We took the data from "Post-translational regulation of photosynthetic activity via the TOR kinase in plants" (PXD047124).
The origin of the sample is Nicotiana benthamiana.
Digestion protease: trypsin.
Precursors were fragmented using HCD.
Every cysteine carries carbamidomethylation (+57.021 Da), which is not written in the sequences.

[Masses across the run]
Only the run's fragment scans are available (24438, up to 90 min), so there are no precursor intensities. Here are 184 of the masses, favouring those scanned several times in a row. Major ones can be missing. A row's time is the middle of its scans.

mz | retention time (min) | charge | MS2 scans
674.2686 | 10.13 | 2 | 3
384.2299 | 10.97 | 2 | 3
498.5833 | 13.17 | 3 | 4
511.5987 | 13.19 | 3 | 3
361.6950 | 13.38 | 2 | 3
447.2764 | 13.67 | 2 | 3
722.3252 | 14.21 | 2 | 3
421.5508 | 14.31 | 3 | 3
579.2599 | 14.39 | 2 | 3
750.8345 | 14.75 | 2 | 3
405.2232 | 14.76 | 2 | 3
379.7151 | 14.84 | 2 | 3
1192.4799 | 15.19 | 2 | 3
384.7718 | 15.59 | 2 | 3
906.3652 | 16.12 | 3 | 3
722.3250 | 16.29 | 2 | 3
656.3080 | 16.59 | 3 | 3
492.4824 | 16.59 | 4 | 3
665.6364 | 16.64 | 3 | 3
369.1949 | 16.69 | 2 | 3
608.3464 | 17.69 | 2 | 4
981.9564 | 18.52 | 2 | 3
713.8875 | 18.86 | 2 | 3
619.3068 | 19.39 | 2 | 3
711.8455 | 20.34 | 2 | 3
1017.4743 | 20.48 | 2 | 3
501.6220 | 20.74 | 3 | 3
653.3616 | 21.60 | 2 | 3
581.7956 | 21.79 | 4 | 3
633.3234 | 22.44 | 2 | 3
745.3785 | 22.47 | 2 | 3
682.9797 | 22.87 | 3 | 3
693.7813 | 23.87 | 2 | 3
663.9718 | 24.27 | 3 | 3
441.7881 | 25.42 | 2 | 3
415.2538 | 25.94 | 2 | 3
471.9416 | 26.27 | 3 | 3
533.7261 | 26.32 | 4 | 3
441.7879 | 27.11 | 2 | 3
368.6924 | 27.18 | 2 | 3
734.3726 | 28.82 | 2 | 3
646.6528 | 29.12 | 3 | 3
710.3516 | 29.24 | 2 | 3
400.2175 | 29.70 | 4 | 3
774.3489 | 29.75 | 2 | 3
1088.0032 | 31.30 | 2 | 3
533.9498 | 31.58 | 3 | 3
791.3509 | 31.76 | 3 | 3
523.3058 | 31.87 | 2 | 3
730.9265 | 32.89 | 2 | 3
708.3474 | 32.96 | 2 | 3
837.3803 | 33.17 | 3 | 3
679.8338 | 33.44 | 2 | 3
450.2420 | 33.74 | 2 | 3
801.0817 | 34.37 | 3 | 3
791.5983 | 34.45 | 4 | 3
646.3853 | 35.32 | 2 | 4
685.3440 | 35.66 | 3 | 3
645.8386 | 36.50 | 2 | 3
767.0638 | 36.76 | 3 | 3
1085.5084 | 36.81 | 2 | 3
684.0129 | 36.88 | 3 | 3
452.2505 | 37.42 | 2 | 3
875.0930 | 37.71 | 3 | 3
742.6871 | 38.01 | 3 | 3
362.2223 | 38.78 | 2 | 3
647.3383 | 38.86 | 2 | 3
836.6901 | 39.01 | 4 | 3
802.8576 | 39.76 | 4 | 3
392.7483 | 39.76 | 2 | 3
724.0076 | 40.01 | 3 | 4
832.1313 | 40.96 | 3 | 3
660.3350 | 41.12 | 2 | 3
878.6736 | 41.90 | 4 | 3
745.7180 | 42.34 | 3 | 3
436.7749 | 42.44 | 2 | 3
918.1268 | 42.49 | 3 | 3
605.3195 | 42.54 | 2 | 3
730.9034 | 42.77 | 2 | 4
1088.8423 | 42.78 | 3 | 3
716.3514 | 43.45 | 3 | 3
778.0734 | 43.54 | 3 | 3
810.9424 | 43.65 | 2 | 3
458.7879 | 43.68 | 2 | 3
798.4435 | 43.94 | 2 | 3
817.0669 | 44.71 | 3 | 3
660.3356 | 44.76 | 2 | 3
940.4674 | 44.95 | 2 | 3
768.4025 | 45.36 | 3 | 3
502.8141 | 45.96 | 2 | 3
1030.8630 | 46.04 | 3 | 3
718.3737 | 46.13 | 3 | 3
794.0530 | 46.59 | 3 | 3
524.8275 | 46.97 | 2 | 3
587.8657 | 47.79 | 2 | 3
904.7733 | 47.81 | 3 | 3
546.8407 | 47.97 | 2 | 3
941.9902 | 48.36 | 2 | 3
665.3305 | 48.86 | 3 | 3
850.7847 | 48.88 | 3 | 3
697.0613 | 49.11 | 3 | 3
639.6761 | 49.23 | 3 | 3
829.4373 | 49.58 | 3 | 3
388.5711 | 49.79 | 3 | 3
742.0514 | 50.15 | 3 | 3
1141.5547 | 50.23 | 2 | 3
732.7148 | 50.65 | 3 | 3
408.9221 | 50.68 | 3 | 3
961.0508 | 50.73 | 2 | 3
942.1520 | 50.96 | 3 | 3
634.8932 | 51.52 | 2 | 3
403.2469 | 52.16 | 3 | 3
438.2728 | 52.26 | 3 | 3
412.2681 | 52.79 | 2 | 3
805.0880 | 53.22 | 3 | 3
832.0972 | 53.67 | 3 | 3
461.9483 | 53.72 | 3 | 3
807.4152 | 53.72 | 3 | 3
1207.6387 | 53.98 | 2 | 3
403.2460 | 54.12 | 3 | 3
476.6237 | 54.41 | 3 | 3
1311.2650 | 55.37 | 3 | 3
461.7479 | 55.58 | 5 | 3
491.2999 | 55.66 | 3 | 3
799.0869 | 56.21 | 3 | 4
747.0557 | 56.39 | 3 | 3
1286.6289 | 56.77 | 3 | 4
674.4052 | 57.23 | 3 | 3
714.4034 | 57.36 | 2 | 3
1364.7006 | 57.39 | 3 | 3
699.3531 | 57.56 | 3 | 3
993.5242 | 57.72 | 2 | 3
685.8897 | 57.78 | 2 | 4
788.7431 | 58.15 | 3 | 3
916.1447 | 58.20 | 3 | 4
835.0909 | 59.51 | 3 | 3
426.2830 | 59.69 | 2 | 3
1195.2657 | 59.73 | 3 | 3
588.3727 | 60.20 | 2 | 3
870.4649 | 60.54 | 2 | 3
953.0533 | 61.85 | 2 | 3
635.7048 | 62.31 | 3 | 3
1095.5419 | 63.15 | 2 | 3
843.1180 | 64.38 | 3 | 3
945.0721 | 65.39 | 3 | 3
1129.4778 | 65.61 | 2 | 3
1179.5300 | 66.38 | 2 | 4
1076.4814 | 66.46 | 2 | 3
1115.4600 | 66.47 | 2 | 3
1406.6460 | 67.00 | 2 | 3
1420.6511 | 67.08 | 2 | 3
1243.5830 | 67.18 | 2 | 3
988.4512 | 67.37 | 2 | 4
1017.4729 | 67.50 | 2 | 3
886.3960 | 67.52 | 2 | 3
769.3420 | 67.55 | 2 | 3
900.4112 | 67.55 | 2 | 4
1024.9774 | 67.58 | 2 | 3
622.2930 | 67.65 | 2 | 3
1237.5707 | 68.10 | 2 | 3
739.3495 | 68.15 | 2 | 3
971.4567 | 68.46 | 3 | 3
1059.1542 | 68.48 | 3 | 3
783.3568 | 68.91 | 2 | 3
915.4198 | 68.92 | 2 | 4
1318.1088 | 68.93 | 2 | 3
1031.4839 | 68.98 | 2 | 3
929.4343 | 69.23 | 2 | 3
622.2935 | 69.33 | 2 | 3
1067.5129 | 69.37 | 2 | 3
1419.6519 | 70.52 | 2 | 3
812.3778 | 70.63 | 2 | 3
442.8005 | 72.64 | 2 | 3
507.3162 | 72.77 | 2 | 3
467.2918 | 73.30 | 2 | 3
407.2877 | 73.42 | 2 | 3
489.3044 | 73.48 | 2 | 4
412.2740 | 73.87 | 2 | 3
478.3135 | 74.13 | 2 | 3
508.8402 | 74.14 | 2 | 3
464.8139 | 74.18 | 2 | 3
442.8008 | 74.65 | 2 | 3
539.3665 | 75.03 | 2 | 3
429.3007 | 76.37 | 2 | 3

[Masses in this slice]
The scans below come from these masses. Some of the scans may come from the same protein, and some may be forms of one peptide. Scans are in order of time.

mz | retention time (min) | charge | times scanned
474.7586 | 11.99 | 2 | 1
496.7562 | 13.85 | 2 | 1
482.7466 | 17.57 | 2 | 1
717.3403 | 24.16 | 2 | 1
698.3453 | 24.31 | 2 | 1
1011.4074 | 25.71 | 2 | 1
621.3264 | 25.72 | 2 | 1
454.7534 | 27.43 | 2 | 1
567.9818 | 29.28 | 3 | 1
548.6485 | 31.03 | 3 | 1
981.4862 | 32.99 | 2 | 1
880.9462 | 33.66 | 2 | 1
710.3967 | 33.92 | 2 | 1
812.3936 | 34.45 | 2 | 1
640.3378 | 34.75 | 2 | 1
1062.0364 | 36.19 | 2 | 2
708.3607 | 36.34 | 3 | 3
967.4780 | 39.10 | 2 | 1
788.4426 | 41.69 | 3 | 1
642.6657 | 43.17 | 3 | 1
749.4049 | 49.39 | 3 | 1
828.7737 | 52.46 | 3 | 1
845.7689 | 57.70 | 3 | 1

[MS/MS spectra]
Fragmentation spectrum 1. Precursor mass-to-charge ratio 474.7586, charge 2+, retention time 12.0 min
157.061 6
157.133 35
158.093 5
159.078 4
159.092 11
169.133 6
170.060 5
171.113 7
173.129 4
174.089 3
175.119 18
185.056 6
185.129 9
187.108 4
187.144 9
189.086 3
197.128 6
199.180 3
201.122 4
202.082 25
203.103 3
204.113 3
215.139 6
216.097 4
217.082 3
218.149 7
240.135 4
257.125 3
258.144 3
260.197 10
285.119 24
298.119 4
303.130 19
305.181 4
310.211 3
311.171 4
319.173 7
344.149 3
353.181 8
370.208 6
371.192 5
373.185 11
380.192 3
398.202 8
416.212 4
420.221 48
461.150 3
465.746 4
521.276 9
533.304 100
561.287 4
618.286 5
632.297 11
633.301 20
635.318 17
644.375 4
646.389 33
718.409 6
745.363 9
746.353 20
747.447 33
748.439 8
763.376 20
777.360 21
Candidate: SNTIITGSR (99%)
Protein: Pectinesterase (LOC104214436, A0A1U7VKL8, Nicotiana sylvestris)
Interpreted peaks: y1-NH3 158.093; internal-TG 159.078; a2 174.089; y1 175.119; b2-NH3 185.056; internal-TI-CO 187.144; internal-TI-H2O 197.128; b2 202.082; internal-TI 215.139; internal-NT 216.097; b3-H2O 285.119; b3 303.130; y3 319.173; b4-H2O 398.202; b4 416.212; y4 420.221; y5 533.304; y6 646.389

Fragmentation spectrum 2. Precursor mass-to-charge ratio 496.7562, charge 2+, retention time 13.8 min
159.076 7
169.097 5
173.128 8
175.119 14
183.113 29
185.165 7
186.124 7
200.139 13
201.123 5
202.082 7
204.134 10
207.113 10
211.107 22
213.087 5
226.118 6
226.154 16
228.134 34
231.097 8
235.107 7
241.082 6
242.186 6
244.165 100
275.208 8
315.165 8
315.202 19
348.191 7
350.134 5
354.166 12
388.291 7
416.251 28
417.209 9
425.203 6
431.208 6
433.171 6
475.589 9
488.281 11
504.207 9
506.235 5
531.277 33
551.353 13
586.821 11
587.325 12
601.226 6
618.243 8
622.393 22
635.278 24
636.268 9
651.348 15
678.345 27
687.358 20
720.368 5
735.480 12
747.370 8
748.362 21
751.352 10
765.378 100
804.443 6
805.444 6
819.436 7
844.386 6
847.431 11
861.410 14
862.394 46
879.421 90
Candidate: INSFDTAPK (99%)
Protein: Oxysterol-binding protein-related protein 3A (LOC104231107, A0A1U7WQY6, Nicotiana sylvestris)
Interpreted peaks: internal-AP 169.097; a2 200.139; internal-NS 202.082; internal-SF-CO 207.113; b2-NH3 211.107; y2-H2O 226.154; b2 228.134; internal-SF 235.107; y2 244.165; b3 315.165; y3 315.202; internal-SFD 350.134; y4 416.251; y8-H2O 2+ 431.208; y5 531.277; y6 678.345; y7-H2O 747.370; y7 765.378; y8-H2O 861.410; y8-NH3 862.394; y8 879.421
Likely interfering peptide: ARYDEIVK, charge 2, m/z 497.27; its peaks: b4 506.235; b5 635.278; b6 748.362; b7 847.431

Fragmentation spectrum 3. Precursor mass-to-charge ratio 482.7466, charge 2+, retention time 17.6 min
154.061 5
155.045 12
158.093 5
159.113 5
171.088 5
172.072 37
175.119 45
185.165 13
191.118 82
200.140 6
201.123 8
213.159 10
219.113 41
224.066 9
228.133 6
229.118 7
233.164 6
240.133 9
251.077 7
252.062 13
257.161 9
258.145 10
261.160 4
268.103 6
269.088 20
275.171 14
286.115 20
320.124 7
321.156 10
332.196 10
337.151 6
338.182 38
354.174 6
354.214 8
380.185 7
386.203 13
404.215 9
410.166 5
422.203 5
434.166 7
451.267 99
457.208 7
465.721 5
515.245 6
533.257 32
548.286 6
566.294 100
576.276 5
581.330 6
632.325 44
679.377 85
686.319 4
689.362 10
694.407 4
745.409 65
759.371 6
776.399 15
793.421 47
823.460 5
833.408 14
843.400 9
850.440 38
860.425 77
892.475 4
Candidate: NGNLDLYR (99%)
Protein: Protein YIP (LOC104238486, A0A1U7XGE6, Nicotiana sylvestris)
Interpreted peaks: b2-H2O 154.061; b2-NH3 155.045; y1-NH3 158.093; b2 172.072; y1 175.119; internal-NL-CO 200.140; internal-LD-CO 201.123; internal-NL 228.133; internal-LD 229.118; b3-H2O 268.103; b3-NH3 269.088; b3 286.115; y2-NH3 321.156; y2 338.182; y3 451.267; y4-H2O 548.286; y4 566.294; y5 679.377; y6-NH3 776.399; y6 793.421; y7-NH3 833.408; y7 850.440
Likely interfering peptide: AFLVEEQK, charge 2, m/z 482.26; its peaks: b2 219.113; y2 275.171; b3 332.196; y3 404.215; y4 533.257; y5 632.325; y6 745.409; y7 892.475

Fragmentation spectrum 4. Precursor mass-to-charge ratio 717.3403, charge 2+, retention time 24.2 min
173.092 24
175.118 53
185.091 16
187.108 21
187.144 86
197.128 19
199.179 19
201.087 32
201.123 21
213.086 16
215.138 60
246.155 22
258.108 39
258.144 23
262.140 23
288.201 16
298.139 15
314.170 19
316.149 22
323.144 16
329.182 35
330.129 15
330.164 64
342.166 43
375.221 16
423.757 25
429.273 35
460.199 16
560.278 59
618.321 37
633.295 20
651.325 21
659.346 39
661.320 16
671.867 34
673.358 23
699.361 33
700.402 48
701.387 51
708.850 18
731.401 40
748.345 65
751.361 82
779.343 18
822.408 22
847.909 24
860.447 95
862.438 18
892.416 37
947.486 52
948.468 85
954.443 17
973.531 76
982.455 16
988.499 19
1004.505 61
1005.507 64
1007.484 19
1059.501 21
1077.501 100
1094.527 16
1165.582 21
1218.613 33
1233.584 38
Candidate: AEGVESLSEDELR (99%)
Protein: Mitochondrial proton/calcium exchanger protein (LOC104214144, A0A1U7V1F4, Nicotiana sylvestris)
Interpreted peaks: a2 173.092; y1 175.118; b2 201.087; b3 258.108; y2 288.201; internal-VES-H2O 298.139; internal-VES 316.149; internal-ESL 330.164; y5 661.320; y6 748.345; y8 948.468; y9-H2O 1059.501; y9 1077.501; y11 1233.584

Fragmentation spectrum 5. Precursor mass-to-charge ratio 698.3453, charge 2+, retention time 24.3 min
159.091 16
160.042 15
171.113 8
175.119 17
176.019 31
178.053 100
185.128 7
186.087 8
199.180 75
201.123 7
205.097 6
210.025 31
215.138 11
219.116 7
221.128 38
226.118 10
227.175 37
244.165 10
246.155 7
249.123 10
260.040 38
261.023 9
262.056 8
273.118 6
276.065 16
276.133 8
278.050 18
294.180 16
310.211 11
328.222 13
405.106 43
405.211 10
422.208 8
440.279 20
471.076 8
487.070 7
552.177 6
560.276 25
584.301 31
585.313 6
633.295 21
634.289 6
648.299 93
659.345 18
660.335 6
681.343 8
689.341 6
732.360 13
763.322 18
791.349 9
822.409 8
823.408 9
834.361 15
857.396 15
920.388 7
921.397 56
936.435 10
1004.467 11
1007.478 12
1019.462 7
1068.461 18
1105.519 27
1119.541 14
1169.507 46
Candidate: LITFSADPEM[+15.9949]QK (99%)
Protein: Uncharacterized protein LOC107797940 (LOC107797940, A0A1S4AIB1, Nicotiana tabacum)
Interpreted peaks: a2 199.180; b2 227.175; b3-H2O 310.211; b3 328.222; y3 422.208; y5-CH4SO 584.301; y5 648.299; precursor-H2O 2+ 689.341; y6 763.322; y7 834.361; y8-CH4SO 857.396; y8 921.397; y9-CH4SO 1004.467; y9 1068.461; y10 1169.507

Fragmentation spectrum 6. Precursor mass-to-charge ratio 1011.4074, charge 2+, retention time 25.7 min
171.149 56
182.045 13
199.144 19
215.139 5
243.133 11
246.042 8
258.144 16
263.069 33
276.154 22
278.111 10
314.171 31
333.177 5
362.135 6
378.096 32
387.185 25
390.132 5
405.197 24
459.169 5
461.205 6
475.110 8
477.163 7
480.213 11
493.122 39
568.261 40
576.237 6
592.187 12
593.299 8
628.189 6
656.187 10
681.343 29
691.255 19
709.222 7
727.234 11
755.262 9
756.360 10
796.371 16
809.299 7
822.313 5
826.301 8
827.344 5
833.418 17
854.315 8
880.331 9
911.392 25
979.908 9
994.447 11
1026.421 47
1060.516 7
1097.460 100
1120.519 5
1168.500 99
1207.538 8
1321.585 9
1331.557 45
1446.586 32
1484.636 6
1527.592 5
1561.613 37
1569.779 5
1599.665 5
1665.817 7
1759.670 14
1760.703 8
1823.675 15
Candidate: VVDM[+15.9949]DDYAADDDLYEEK (99%)
Protein: NADPH--cytochrome P450 reductase (LOC104234621, A0A1U7X310, Nicotiana sylvestris)
Interpreted peaks: a2 171.149; b2 199.144; y2-H2O 258.144; internal-DM[+15.9949] 263.069; y2 276.154; b3 314.171; internal-VDM[+15.9949] 362.135; internal-DM[+15.9949]D 378.096; y3-H2O 387.185; y3 405.197; internal-DDDL 459.169; b4 461.205; internal-VDM[+15.9949]D 477.163; internal-DM[+15.9949]DD 493.122; y4 568.261; b5 576.237; y5 681.343; b6 691.255; y6 796.371; b7 854.315; y7 911.392; y8 1026.421; y9 1097.460; y10 1168.500; y11 1331.557; y12 1446.586; y13 1561.613; y15-CH4SO 1759.670; y15 1823.675

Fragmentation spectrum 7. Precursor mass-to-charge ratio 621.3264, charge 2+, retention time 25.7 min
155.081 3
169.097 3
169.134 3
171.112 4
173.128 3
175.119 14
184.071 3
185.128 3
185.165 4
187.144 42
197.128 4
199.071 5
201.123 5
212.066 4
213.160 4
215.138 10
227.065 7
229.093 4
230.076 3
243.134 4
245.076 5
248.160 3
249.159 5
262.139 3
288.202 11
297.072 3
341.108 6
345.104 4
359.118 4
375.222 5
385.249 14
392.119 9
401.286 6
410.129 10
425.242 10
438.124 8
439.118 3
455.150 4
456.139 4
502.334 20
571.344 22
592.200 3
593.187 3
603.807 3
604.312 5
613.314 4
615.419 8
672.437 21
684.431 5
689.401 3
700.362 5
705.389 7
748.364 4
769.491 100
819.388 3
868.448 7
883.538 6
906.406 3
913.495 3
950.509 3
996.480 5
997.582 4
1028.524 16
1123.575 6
Candidate: EDNNPGLTILR (99%)
Protein: Ganglioside-induced differentiation-associated-protein 2 (LOC107775199, A0A1S3YEF4, Nicotiana tabacum)
Interpreted peaks: internal-PG 155.081; internal-GL 171.112; y1 175.119; internal-LT-CO 187.144; internal-LT-H2O 197.128; internal-LT 215.138; b2-H2O 227.065; internal-NN 229.093; internal-DN 230.076; b2 245.076; y2 288.202; b3-H2O 341.108; b3 359.118; y7 2+ 385.249; y3 401.286; b4-H2O 455.150; b4-NH3 456.139; y4 502.334; y5 615.419; y6 672.437; y7 769.491; y8 883.538; y9 997.582

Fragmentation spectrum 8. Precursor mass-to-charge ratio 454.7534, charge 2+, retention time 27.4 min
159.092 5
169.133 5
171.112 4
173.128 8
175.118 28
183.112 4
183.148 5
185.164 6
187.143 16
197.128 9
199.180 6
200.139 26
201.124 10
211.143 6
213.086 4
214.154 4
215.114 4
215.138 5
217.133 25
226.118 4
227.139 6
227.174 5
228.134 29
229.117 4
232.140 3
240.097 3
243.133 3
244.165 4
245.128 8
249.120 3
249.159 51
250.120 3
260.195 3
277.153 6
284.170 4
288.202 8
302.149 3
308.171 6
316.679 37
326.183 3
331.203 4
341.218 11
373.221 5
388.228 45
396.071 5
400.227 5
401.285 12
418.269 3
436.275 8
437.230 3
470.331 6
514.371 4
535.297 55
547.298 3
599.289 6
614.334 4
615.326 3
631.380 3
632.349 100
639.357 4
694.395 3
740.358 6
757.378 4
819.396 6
Candidate: YLPFGVGR (99%)
Protein: trans-cinnamate 4-monooxygenase (LOC104244410, A0A1U7Y1U5, Nicotiana sylvestris)
Interpreted peaks: y1 175.118; internal-LP-CO 183.148; internal-LP 211.143; y2-NH3 215.114; internal-PF-CO 217.133; y2 232.140; internal-PF 245.128; a2 249.159; b2 277.153; internal-PFG 302.149; y6 2+ 316.679; y7 2+ 373.221; y4 388.228; y5 535.297; y6-NH3 615.326; y6 632.349

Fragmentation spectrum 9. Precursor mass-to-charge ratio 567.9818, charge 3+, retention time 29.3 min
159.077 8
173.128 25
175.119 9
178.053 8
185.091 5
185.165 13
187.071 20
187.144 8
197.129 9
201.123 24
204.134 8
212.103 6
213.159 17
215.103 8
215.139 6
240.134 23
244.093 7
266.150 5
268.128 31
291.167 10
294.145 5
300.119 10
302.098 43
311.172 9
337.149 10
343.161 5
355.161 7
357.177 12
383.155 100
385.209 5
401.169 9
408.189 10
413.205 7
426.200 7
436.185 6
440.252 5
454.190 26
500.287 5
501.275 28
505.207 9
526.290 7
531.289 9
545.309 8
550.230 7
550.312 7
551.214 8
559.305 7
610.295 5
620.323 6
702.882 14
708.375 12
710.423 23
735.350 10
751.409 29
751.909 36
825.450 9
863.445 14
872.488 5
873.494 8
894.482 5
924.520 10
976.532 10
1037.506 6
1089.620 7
Candidate: VTPSDILLKDSEISGK (99%)
Protein: protein-serine/threonine phosphatase (LOC104229979, A0A1U7WM25, Nicotiana sylvestris)
Interpreted peaks: a2 173.128; b2 201.123; y2 204.134; y3 291.167; internal-PSD 300.119; b4 385.209; internal-TPSD 401.169; internal-PSDI 413.205; y14 3+ 501.275; internal-PSDIL 526.290; y10 2+ 545.309; y6 620.323; y13 2+ 702.882; y7 735.350; y14 2+ 751.409; y14 2+ isotope 751.909; y8 863.445; y9 976.532; y10 1089.620

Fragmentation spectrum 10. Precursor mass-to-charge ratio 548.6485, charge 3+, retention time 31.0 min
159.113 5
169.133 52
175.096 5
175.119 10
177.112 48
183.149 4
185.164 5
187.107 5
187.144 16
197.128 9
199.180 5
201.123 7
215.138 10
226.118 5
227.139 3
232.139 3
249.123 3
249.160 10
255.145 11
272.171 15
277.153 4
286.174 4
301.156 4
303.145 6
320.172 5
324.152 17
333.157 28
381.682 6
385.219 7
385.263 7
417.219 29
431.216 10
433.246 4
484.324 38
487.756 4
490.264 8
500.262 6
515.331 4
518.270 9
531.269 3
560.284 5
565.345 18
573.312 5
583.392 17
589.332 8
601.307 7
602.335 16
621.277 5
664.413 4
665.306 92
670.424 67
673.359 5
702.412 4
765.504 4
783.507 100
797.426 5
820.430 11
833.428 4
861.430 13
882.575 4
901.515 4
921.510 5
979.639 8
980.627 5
Candidate: YRPTM[+15.9949]PVLSVVIPR (99%)
Protein: Pyruvate kinase (LOC104216056, A0A1U7VR12, Nicotiana sylvestris)
Interpreted peaks: internal-SV-CO 159.113; internal-PV-CO 169.133; y1 175.119; internal-SV 187.107; internal-PV 197.128; internal-LS 201.123; y2-NH3 255.145; y2 272.171; internal-SVV 286.174; b2-NH3 303.145; b2 320.172; b5-H2O 2+ 324.152; b5 2+ 333.157; b6 2+ 381.682; b3 417.219; b7 2+ 431.216; y4 484.324; b8 2+ 487.756; b4-H2O 500.262; b4 518.270; b9 2+ 531.269; y5 583.392; b5-CH4SO 601.307; b5 665.306; y6 670.424; y7-H2O 765.504; y7 783.507; b7-CH4SO 797.426; a7 833.428; b7 861.430; y8 882.575; y9 979.639

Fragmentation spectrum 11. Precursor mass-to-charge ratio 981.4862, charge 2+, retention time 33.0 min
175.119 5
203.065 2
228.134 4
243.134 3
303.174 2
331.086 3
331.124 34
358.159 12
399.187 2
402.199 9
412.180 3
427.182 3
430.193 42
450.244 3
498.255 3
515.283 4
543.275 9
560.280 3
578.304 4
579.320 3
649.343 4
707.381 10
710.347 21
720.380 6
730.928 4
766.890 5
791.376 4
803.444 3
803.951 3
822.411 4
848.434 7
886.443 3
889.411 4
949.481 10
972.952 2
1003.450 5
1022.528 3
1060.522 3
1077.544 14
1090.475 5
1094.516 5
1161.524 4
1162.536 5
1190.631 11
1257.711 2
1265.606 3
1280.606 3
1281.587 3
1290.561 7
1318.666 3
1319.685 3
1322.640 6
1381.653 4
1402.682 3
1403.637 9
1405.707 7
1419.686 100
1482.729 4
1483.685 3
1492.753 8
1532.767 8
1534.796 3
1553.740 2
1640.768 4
Candidate: SDQVIPGGGESLDQLYQR (99%)
Protein: Metal-independent phosphoserine phosphatase-like isoform X1 (LOC104244360, A0A1U7Y4L5, Nicotiana sylvestris)
Interpreted peaks: y1 175.119; b2 203.065; internal-QV 228.134; y2 303.174; b3 331.124; a4 402.199; b4-H2O 412.180; b4 430.193; a5 515.283; b5 543.275; y4 579.320; y5 707.381; y13 2+ 710.347; y14 2+ 766.890; y6 822.411; precursor-NH3 2+ 972.952; y8 1022.528; y11 1265.606; y12 1322.640; y13 1419.686; y14 1532.767

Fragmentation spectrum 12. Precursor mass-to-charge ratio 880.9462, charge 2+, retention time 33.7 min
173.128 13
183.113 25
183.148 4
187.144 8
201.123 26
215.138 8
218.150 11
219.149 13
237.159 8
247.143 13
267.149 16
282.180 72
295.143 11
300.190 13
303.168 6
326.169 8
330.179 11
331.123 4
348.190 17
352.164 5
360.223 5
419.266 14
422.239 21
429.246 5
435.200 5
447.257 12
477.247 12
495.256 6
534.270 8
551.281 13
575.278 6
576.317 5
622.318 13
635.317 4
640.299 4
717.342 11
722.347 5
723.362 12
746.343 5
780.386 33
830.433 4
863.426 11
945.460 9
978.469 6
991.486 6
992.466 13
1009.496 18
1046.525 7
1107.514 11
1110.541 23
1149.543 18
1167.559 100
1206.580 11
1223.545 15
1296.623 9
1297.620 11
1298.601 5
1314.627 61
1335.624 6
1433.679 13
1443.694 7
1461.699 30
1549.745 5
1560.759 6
Candidate: VTVFFGTQTGTAEGFAK (99%)
Protein: NADPH--cytochrome P450 reductase (LOC104234621, A0A1U7X310, Nicotiana sylvestris)
Interpreted peaks: a2 173.128; b2-H2O 183.113; b2 201.123; y2 218.150; internal-VF-CO 219.149; internal-VF 247.143; internal-FF-CO 267.149; b3-H2O 282.180; internal-FF 295.143; b3 300.190; y3-NH3 348.190; internal-FFG 352.164; a4 419.266; y4 422.239; b4-H2O 429.246; b4 447.257; internal-TVFF 495.256; y5 551.281; y12-H2O 2+ 575.278; b5-H2O 576.317; y6 622.318; y14-H2O 2+ 722.347; y7 723.362; y8 780.386; b8-NH3 863.426; y10-H2O 991.486; y10-NH3 992.466; y10 1009.496; y11 1110.541; y12-H2O 1149.543; y12 1167.559; y13-H2O 1296.623; y13-H2O isotope 1297.620; y13 1314.627; y14-H2O 1443.694; y14 1461.699; y15 1560.759

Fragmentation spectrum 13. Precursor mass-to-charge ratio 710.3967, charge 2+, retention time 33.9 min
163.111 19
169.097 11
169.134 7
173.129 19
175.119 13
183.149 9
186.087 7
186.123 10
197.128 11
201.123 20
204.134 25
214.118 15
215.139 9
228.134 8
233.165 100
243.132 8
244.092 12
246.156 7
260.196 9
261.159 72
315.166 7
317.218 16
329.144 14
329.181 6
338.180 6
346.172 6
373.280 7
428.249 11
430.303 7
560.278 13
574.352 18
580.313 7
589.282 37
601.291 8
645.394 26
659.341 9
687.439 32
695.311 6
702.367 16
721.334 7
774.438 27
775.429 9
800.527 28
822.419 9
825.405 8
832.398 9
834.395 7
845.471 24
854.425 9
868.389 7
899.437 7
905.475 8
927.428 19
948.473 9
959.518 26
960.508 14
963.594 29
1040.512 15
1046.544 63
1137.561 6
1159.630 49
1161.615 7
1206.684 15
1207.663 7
Candidate: FLLSNAEAGSIIGK (99%)
Protein: Protein BTR1 isoform X1 (LOC107778299, A0A1S3YP41, Nicotiana tabacum)
Interpreted peaks: internal-LS-CO 173.129; internal-NA 186.087; y2-H2O 186.123; internal-LS 201.123; y2 204.134; a2 233.165; b2 261.159; internal-LSN 315.166; y3 317.218; internal-AEAG 329.144; internal-AGSI 329.181; internal-LLSN 428.249; y4 430.303; y6 574.352; y12 2+ 580.313; y7 645.394; y8 774.438; y9 845.471; y10 959.518; y11 1046.544; y12 1159.630

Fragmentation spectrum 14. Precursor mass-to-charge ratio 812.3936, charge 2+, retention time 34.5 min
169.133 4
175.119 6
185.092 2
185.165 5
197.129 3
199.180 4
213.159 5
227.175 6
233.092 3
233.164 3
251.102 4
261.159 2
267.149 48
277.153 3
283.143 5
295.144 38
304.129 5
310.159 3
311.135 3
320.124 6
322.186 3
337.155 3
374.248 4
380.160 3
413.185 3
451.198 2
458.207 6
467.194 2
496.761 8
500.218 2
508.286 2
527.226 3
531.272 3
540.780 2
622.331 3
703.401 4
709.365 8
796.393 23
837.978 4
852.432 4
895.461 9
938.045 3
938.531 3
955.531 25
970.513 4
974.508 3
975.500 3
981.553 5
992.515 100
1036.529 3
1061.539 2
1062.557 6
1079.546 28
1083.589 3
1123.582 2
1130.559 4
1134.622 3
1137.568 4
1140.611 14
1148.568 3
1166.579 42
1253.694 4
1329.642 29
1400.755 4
Candidate: FFYSSPVSSNSVFR (99%)
Protein: protein-serine/threonine phosphatase (LOC104229979, A0A1U7WM25, Nicotiana sylvestris)
Interpreted peaks: internal-PV-CO 169.133; y1 175.119; internal-SP 185.092; internal-PV 197.129; internal-YS-H2O 233.092; internal-YS 251.102; a2 267.149; b2 295.144; y2 322.186; b3 458.207; y9 2+ 496.761; y4 508.286; b4-H2O 527.226; y10-H2O 2+ 531.272; y5 622.331; y6 709.365; y7 796.393; y8 895.461; y9-H2O 974.508; y9 992.515; y10-H2O 1061.539; y10 1079.546; y11-H2O 1148.568; y11 1166.579; y12 1329.642

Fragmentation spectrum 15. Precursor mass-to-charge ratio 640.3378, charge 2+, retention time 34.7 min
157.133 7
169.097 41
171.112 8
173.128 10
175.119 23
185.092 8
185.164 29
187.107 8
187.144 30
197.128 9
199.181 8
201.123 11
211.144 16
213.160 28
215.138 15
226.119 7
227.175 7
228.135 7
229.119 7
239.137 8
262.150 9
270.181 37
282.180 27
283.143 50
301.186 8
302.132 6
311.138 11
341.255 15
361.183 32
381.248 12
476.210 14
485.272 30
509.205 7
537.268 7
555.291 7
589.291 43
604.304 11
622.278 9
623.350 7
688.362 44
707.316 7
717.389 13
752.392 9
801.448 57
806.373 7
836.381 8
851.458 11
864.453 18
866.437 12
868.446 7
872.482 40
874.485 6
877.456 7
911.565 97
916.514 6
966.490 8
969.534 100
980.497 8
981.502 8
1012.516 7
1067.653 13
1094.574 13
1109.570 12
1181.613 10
Candidate: YFPALVIDGER (99%)
Protein: Ganglioside-induced differentiation-associated-protein 2 (LOC107775199, A0A1S3YEF4, Nicotiana tabacum)
Interpreted peaks: y1 175.119; internal-PAL 282.180; a2 283.143; b2 311.138; y3 361.183; internal-PALV 381.248; y4 476.210; y9 2+ 485.272; y5 589.291; y6 688.362; y7 801.448; y8 872.482; y9 969.534

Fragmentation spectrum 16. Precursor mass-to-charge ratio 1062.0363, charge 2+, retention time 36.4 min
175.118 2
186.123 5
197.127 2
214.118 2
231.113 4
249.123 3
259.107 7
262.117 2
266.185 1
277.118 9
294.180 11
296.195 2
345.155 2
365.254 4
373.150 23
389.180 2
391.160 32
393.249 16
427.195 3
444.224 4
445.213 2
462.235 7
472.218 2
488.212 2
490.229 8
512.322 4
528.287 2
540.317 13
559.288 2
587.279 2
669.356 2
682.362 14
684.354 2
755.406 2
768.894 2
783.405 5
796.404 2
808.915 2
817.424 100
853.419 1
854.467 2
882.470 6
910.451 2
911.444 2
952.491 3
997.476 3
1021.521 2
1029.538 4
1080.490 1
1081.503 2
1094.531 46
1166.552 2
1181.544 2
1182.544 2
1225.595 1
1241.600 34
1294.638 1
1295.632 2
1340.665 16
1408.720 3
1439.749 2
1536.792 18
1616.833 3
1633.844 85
Candidate: EFNVPPVVFPSGGNPGPQQR (99%)
Protein: Protein YIP (LOC104238486, A0A1U7XGE6, Nicotiana sylvestris)
Interpreted peaks: y1 175.118; internal-NV-CO 186.123; internal-VP 197.127; internal-NV 214.118; a2 249.123; b2-H2O 259.107; internal-FN 262.117; b2 277.118; internal-VPP 294.180; internal-PVV 296.195; b3-H2O 373.150; internal-FPSG 389.180; b3 391.160; internal-VPPV 393.249; a4 462.235; b4-H2O 472.218; b4 490.229; y4 528.287; internal-PPVVF 540.317; a5 559.288; b5 587.279; y6 682.362; a7 755.406; y15 2+ 768.894; b7 783.405; y7 796.404; y16-NH3 2+ 808.915; y16 2+ 817.424; y8 853.419; b8 882.470; y9 910.451; y10 997.476; b9 1029.538; y11 1094.531; y12 1241.600; y13 1340.665; y14 1439.749; y15 1536.792; y16 1633.844

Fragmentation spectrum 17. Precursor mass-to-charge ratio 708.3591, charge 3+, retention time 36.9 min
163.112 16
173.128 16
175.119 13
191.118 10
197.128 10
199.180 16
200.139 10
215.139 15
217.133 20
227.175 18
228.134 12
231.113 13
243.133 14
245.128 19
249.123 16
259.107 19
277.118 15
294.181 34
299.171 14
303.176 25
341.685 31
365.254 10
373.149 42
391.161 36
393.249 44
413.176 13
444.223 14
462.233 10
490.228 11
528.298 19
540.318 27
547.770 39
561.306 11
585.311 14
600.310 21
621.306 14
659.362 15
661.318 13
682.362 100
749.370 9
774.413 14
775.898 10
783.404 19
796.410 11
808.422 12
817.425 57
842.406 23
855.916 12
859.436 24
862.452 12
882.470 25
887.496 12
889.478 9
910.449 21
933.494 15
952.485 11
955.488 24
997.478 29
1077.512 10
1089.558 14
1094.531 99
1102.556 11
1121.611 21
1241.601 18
The same neutral mass as scan 16, at another charge and at about the same time. Recurring here: scan 16's y1, y6, y7, y9, y10, y11, y12 and y16 2+.
Candidate: EFNVPPVVFPSGGNPGPQQR (99%)
Protein: Protein YIP (LOC104238486, A0A1U7XGE6, Nicotiana sylvestris)
Interpreted peaks: y1 175.119; internal-VP 197.128; internal-FP-CO 217.133; internal-FP 245.128; a2 249.123; b2-H2O 259.107; b2 277.118; internal-VPP 294.181; y2 303.176; y6 2+ 341.685; b3-H2O 373.149; b3 391.161; internal-VPPV 393.249; internal-PSGGN 413.176; a4 462.233; b4 490.228; internal-PPVVF 540.318; y11 2+ 547.770; y5 585.311; y12 2+ 621.306; y6 682.362; b7 783.404; y7 796.410; y16-H2O 2+ 808.422; y16 2+ 817.425; b8 882.470; y9 910.449; y10 997.478; y11-NH3 1077.512; y11 1094.531; y12 1241.601

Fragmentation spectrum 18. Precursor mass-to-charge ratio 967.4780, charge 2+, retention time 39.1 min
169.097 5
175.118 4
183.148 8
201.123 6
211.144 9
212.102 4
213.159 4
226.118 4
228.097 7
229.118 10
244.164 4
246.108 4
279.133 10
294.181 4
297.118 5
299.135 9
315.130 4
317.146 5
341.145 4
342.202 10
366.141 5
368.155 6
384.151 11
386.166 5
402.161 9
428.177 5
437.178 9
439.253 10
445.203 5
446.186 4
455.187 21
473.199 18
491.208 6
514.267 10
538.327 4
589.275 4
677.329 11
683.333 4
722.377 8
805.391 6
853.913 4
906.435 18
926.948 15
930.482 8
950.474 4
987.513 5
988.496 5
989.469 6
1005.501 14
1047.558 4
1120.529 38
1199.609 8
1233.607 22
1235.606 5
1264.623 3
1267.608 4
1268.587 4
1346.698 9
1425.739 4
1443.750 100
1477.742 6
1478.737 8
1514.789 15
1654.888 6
Candidate: SSN[+0.9840]GAAPLIDVTQYGYFK picked at isotope +2 (90%)
Protein: a variant or close relative of 60S ribosomal protein L27a-3-like (LOC104211183, A0A1U7UWD7, Nicotiana sylvestris)
Interpreted peaks: internal-AP 169.097; internal-PL-CO 183.148; internal-VT 201.123; internal-PL 211.144; internal-ID 229.118; y2 294.181; internal-N[+0.9840]GAA 315.130; internal-LID 342.202; internal-PLID 439.253; y4 514.267; internal-PLIDV 538.327; y5 677.329; y12 2+ 722.377; y6 805.391; y7 906.435; y8 1005.501; y9 1120.529; y10 1233.607; y11 1346.698; y12-H2O 1425.739; y12 1443.750; y13 1514.789

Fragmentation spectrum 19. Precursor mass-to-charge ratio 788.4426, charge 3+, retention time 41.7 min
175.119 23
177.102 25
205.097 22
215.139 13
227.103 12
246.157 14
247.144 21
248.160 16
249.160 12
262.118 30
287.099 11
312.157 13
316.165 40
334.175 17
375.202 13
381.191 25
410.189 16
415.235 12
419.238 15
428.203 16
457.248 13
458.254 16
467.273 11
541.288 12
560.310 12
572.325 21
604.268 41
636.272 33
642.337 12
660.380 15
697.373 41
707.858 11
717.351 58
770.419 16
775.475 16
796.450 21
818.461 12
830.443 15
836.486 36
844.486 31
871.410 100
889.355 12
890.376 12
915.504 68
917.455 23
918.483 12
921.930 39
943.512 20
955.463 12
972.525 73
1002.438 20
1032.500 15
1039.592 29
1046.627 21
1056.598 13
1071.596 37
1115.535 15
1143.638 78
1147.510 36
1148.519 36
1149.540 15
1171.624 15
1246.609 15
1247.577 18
Candidate: KLPVDPSVPIVM[+15.9949]VGPGTGLAPFR (90%)
Protein: NADPH--cytochrome P450 reductase (LOC104234621, A0A1U7X310, Nicotiana sylvestris)
Interpreted peaks: y1 175.119; internal-PVD 312.157; internal-APF 316.165; y3 419.238; internal-PIVM[+15.9949] 457.248; y9 2+ 458.254; b9 2+ 467.273; y6 660.380; y8 818.461; b8 836.486; y9 915.504; y10 972.525; b10 1046.627; y11 1071.596

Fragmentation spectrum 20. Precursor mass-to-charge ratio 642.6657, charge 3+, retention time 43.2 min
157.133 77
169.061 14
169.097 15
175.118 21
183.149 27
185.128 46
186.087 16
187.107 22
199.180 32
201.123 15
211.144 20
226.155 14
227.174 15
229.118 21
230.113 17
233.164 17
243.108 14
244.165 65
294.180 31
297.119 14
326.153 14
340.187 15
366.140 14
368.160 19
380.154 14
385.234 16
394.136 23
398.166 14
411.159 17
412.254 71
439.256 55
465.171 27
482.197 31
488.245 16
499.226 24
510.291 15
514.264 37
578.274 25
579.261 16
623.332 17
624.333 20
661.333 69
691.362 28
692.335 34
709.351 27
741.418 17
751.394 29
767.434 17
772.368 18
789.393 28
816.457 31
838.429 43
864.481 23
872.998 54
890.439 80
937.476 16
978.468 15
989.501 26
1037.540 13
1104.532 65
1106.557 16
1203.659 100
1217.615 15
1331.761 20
Candidate: ANNGAAPLIDVTQFGYFK (99%)
Protein: 60S ribosomal protein L27a-3-like (LOC104211183, A0A1U7UWD7, Nicotiana sylvestris)
Interpreted peaks: b2-NH3 169.061; b2 186.087; internal-NGA 243.108; y2 294.180; internal-FGY 368.160; b5-NH3 411.159; internal-PLID 439.256; b6-NH3 482.197; b6 499.226; y4 514.264; y5 661.333; b8-NH3 692.335; y6-NH3 772.368; y6 789.393; y7 890.439; b10 937.476; y8 989.501; y9 1104.532; y10 1217.615

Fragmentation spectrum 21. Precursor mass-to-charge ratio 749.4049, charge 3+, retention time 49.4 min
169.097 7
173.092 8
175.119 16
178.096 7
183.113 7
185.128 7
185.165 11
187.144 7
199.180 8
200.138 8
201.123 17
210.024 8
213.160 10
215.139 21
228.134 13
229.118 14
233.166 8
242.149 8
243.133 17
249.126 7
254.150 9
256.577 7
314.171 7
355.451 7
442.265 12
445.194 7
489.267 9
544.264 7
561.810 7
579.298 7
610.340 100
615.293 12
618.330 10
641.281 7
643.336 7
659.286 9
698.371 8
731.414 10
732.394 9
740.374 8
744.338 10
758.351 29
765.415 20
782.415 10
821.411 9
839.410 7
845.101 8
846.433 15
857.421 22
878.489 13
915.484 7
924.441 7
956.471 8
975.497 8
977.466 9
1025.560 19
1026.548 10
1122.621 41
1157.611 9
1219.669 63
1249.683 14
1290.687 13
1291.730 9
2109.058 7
Candidate: LESDVDVVVAPPFLYIDQVK (99%)
Protein: Triosephosphate isomerase, chloroplastic-like (LOC104235952, A0A1U7XMB3, Nicotiana sylvestris)
Interpreted peaks: internal-AP 169.097; internal-QV-CO 200.138; internal-ID-CO 201.123; a2 215.139; internal-QV 228.134; internal-ID 229.118; b2 243.133; internal-VDV 314.171; b4 445.194; y4 489.267; b5 544.264; y9 2+ 561.810; y10 2+ 610.340; internal-PPFLY 618.330; b6-H2O 641.281; b6 659.286; internal-PPFLYI 731.414; b7 758.351; y6 765.415; b8-H2O 839.410; b8 857.421; y7 878.489; y8 1025.560; y9 1122.621; y10 1219.669; y11 1290.687

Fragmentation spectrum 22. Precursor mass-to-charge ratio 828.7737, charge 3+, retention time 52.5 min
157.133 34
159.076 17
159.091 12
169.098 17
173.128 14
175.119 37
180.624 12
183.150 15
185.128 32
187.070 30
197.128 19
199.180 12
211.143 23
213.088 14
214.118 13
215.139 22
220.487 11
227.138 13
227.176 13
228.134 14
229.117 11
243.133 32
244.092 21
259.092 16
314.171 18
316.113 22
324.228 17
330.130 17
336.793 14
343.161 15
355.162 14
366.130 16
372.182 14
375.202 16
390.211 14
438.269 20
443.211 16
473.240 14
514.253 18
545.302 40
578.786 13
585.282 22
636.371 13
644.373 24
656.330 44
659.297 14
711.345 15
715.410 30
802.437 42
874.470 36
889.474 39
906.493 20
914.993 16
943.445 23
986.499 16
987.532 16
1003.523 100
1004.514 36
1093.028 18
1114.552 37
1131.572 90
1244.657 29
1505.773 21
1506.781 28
Candidate: ALEEAAAPLINFLQNSSAVQELR (99%)
Protein: Eukaryotic translation initiation factor 3 subunit E (LOC104231579, A0A1U7WZQ2, Nicotiana sylvestris)
Interpreted peaks: a2 157.133; internal-SA 159.076; internal-AP 169.098; y1 175.119; internal-PL-CO 183.150; b2 185.128; internal-LI-CO 199.180; internal-PL 211.143; internal-AAA 214.118; internal-LE-CO 215.139; internal-LI 227.176; internal-IN 228.134; internal-LE 243.133; internal-EE 259.092; b3 314.171; internal-PLI 324.228; internal-EEA 330.130; internal-EAAA 343.161; internal-INF 375.202; internal-PLIN 438.269; b4 443.211; b5 514.253; y4 545.302; b6 585.282; y5 644.373; b7 656.330; y6 715.410; y7 802.437; y8 889.474; y16-NH3 2+ 906.493; y16 2+ 914.993; y9-NH3 986.499; y9 1003.523; y10-NH3 1114.552; y10 1131.572; y11 1244.657; y13 1505.773; y13 isotope 1506.781

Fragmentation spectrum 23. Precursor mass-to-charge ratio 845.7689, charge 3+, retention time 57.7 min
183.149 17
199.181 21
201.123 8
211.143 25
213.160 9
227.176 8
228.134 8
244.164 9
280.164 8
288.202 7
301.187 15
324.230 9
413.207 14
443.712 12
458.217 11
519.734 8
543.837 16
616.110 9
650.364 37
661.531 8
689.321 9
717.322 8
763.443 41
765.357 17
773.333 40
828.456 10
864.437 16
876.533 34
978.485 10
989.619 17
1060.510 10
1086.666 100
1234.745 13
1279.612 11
Candidate: not identified
Several fragments fit a peptide of similar m/z: LIPTVDTSGDISTFPLIIFQVTR, charge 3, m/z 845.14; its peaks: b2 227.176; b3 324.230; y5 650.364; y6 763.443; y7 876.533; y8 989.619; y9 1086.666

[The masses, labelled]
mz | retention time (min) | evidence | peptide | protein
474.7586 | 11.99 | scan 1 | SNTIITGSR | Pectinesterase (A0A1U7VKL8)
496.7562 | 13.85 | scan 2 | INSFDTAPK | Oxysterol-binding protein-related protein 3A (A0A1U7WQY6)
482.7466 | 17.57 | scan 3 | NGNLDLYR | Protein YIP (A0A1U7XGE6)
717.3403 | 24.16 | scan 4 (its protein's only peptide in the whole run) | AEGVESLSEDELR | Mitochondrial proton/calcium exchanger protein (A0A1U7V1F4) (rests on one peptide)
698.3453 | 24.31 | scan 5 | LITFSADPEM[+15.9949]QK | Uncharacterized protein LOC107797940 (A0A1S4AIB1)
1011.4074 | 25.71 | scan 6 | VVDM[+15.9949]DDYAADDDLYEEK | NADPH--cytochrome P450 reductase (A0A1U7X310)
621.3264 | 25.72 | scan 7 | EDNNPGLTILR | Ganglioside-induced differentiation-associated-protein 2 (A0A1S3YEF4)
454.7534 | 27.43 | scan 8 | YLPFGVGR | trans-cinnamate 4-monooxygenase (A0A1U7Y1U5)
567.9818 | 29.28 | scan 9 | VTPSDILLKDSEISGK | protein-serine/threonine phosphatase (A0A1U7WM25)
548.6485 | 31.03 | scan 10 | YRPTM[+15.9949]PVLSVVIPR | Pyruvate kinase (A0A1U7VR12)
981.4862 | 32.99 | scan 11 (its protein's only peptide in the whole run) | SDQVIPGGGESLDQLYQR | Metal-independent phosphoserine phosphatase-like isoform X1 (A0A1U7Y4L5) (rests on one peptide)
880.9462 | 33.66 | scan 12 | VTVFFGTQTGTAEGFAK | NADPH--cytochrome P450 reductase (A0A1U7X310)
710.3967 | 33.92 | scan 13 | FLLSNAEAGSIIGK | Protein BTR1 isoform X1 (A0A1S3YP41)
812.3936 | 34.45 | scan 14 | FFYSSPVSSNSVFR | protein-serine/threonine phosphatase (A0A1U7WM25)
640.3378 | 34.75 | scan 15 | YFPALVIDGER | Ganglioside-induced differentiation-associated-protein 2 (A0A1S3YEF4)
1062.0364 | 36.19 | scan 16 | EFNVPPVVFPSGGNPGPQQR | Protein YIP (A0A1U7XGE6)
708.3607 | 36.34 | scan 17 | EFNVPPVVFPSGGNPGPQQR | Protein YIP (A0A1U7XGE6)
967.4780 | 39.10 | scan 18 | SSN[+0.9840]GAAPLIDVTQYGYFK picked at isotope +2 | a variant or close relative of 60S ribosomal protein L27a-3-like (A0A1U7UWD7)
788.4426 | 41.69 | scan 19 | KLPVDPSVPIVM[+15.9949]VGPGTGLAPFR | NADPH--cytochrome P450 reductase (A0A1U7X310)
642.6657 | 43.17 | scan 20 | ANNGAAPLIDVTQFGYFK | 60S ribosomal protein L27a-3-like (A0A1U7UWD7)
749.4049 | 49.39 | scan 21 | LESDVDVVVAPPFLYIDQVK | Triosephosphate isomerase, chloroplastic-like (A0A1U7XMB3)
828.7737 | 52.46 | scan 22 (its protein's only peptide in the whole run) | ALEEAAAPLINFLQNSSAVQELR | Eukaryotic translation initiation factor 3 subunit E (A0A1U7WZQ2) (rests on one peptide)
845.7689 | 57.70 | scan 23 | not assigned | -

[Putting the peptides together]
- Scans 3, 16 and 17: 2 peptides of Protein YIP (LOC104238486, A0A1U7XGE6, Nicotiana sylvestris). These scans cover residues 4-23 and 160-167 of its 245 residues.
- Scans 6, 12 and 19: 3 peptides of NADPH--cytochrome P450 reductase (LOC104234621, A0A1U7X310, Nicotiana sylvestris). These scans cover residues 79-95, 112-128 and 529-551 of its 686 residues.
- Scans 7 and 15: 2 peptides of Ganglioside-induced differentiation-associated-protein 2 (LOC107775199, A0A1S3YEF4, Nicotiana tabacum). These scans cover residues 80-90 and 120-130 of its 248 residues.
- Scans 9 and 14: 2 peptides of protein-serine/threonine phosphatase (LOC104229979, A0A1U7WM25, Nicotiana sylvestris). These scans cover residues 51-64 and 234-249 of its 610 residues.
- Scans 18 and 20: 2 peptides of 60S ribosomal protein L27a-3-like (LOC104211183, A0A1U7UWD7, Nicotiana sylvestris) or of its close relatives.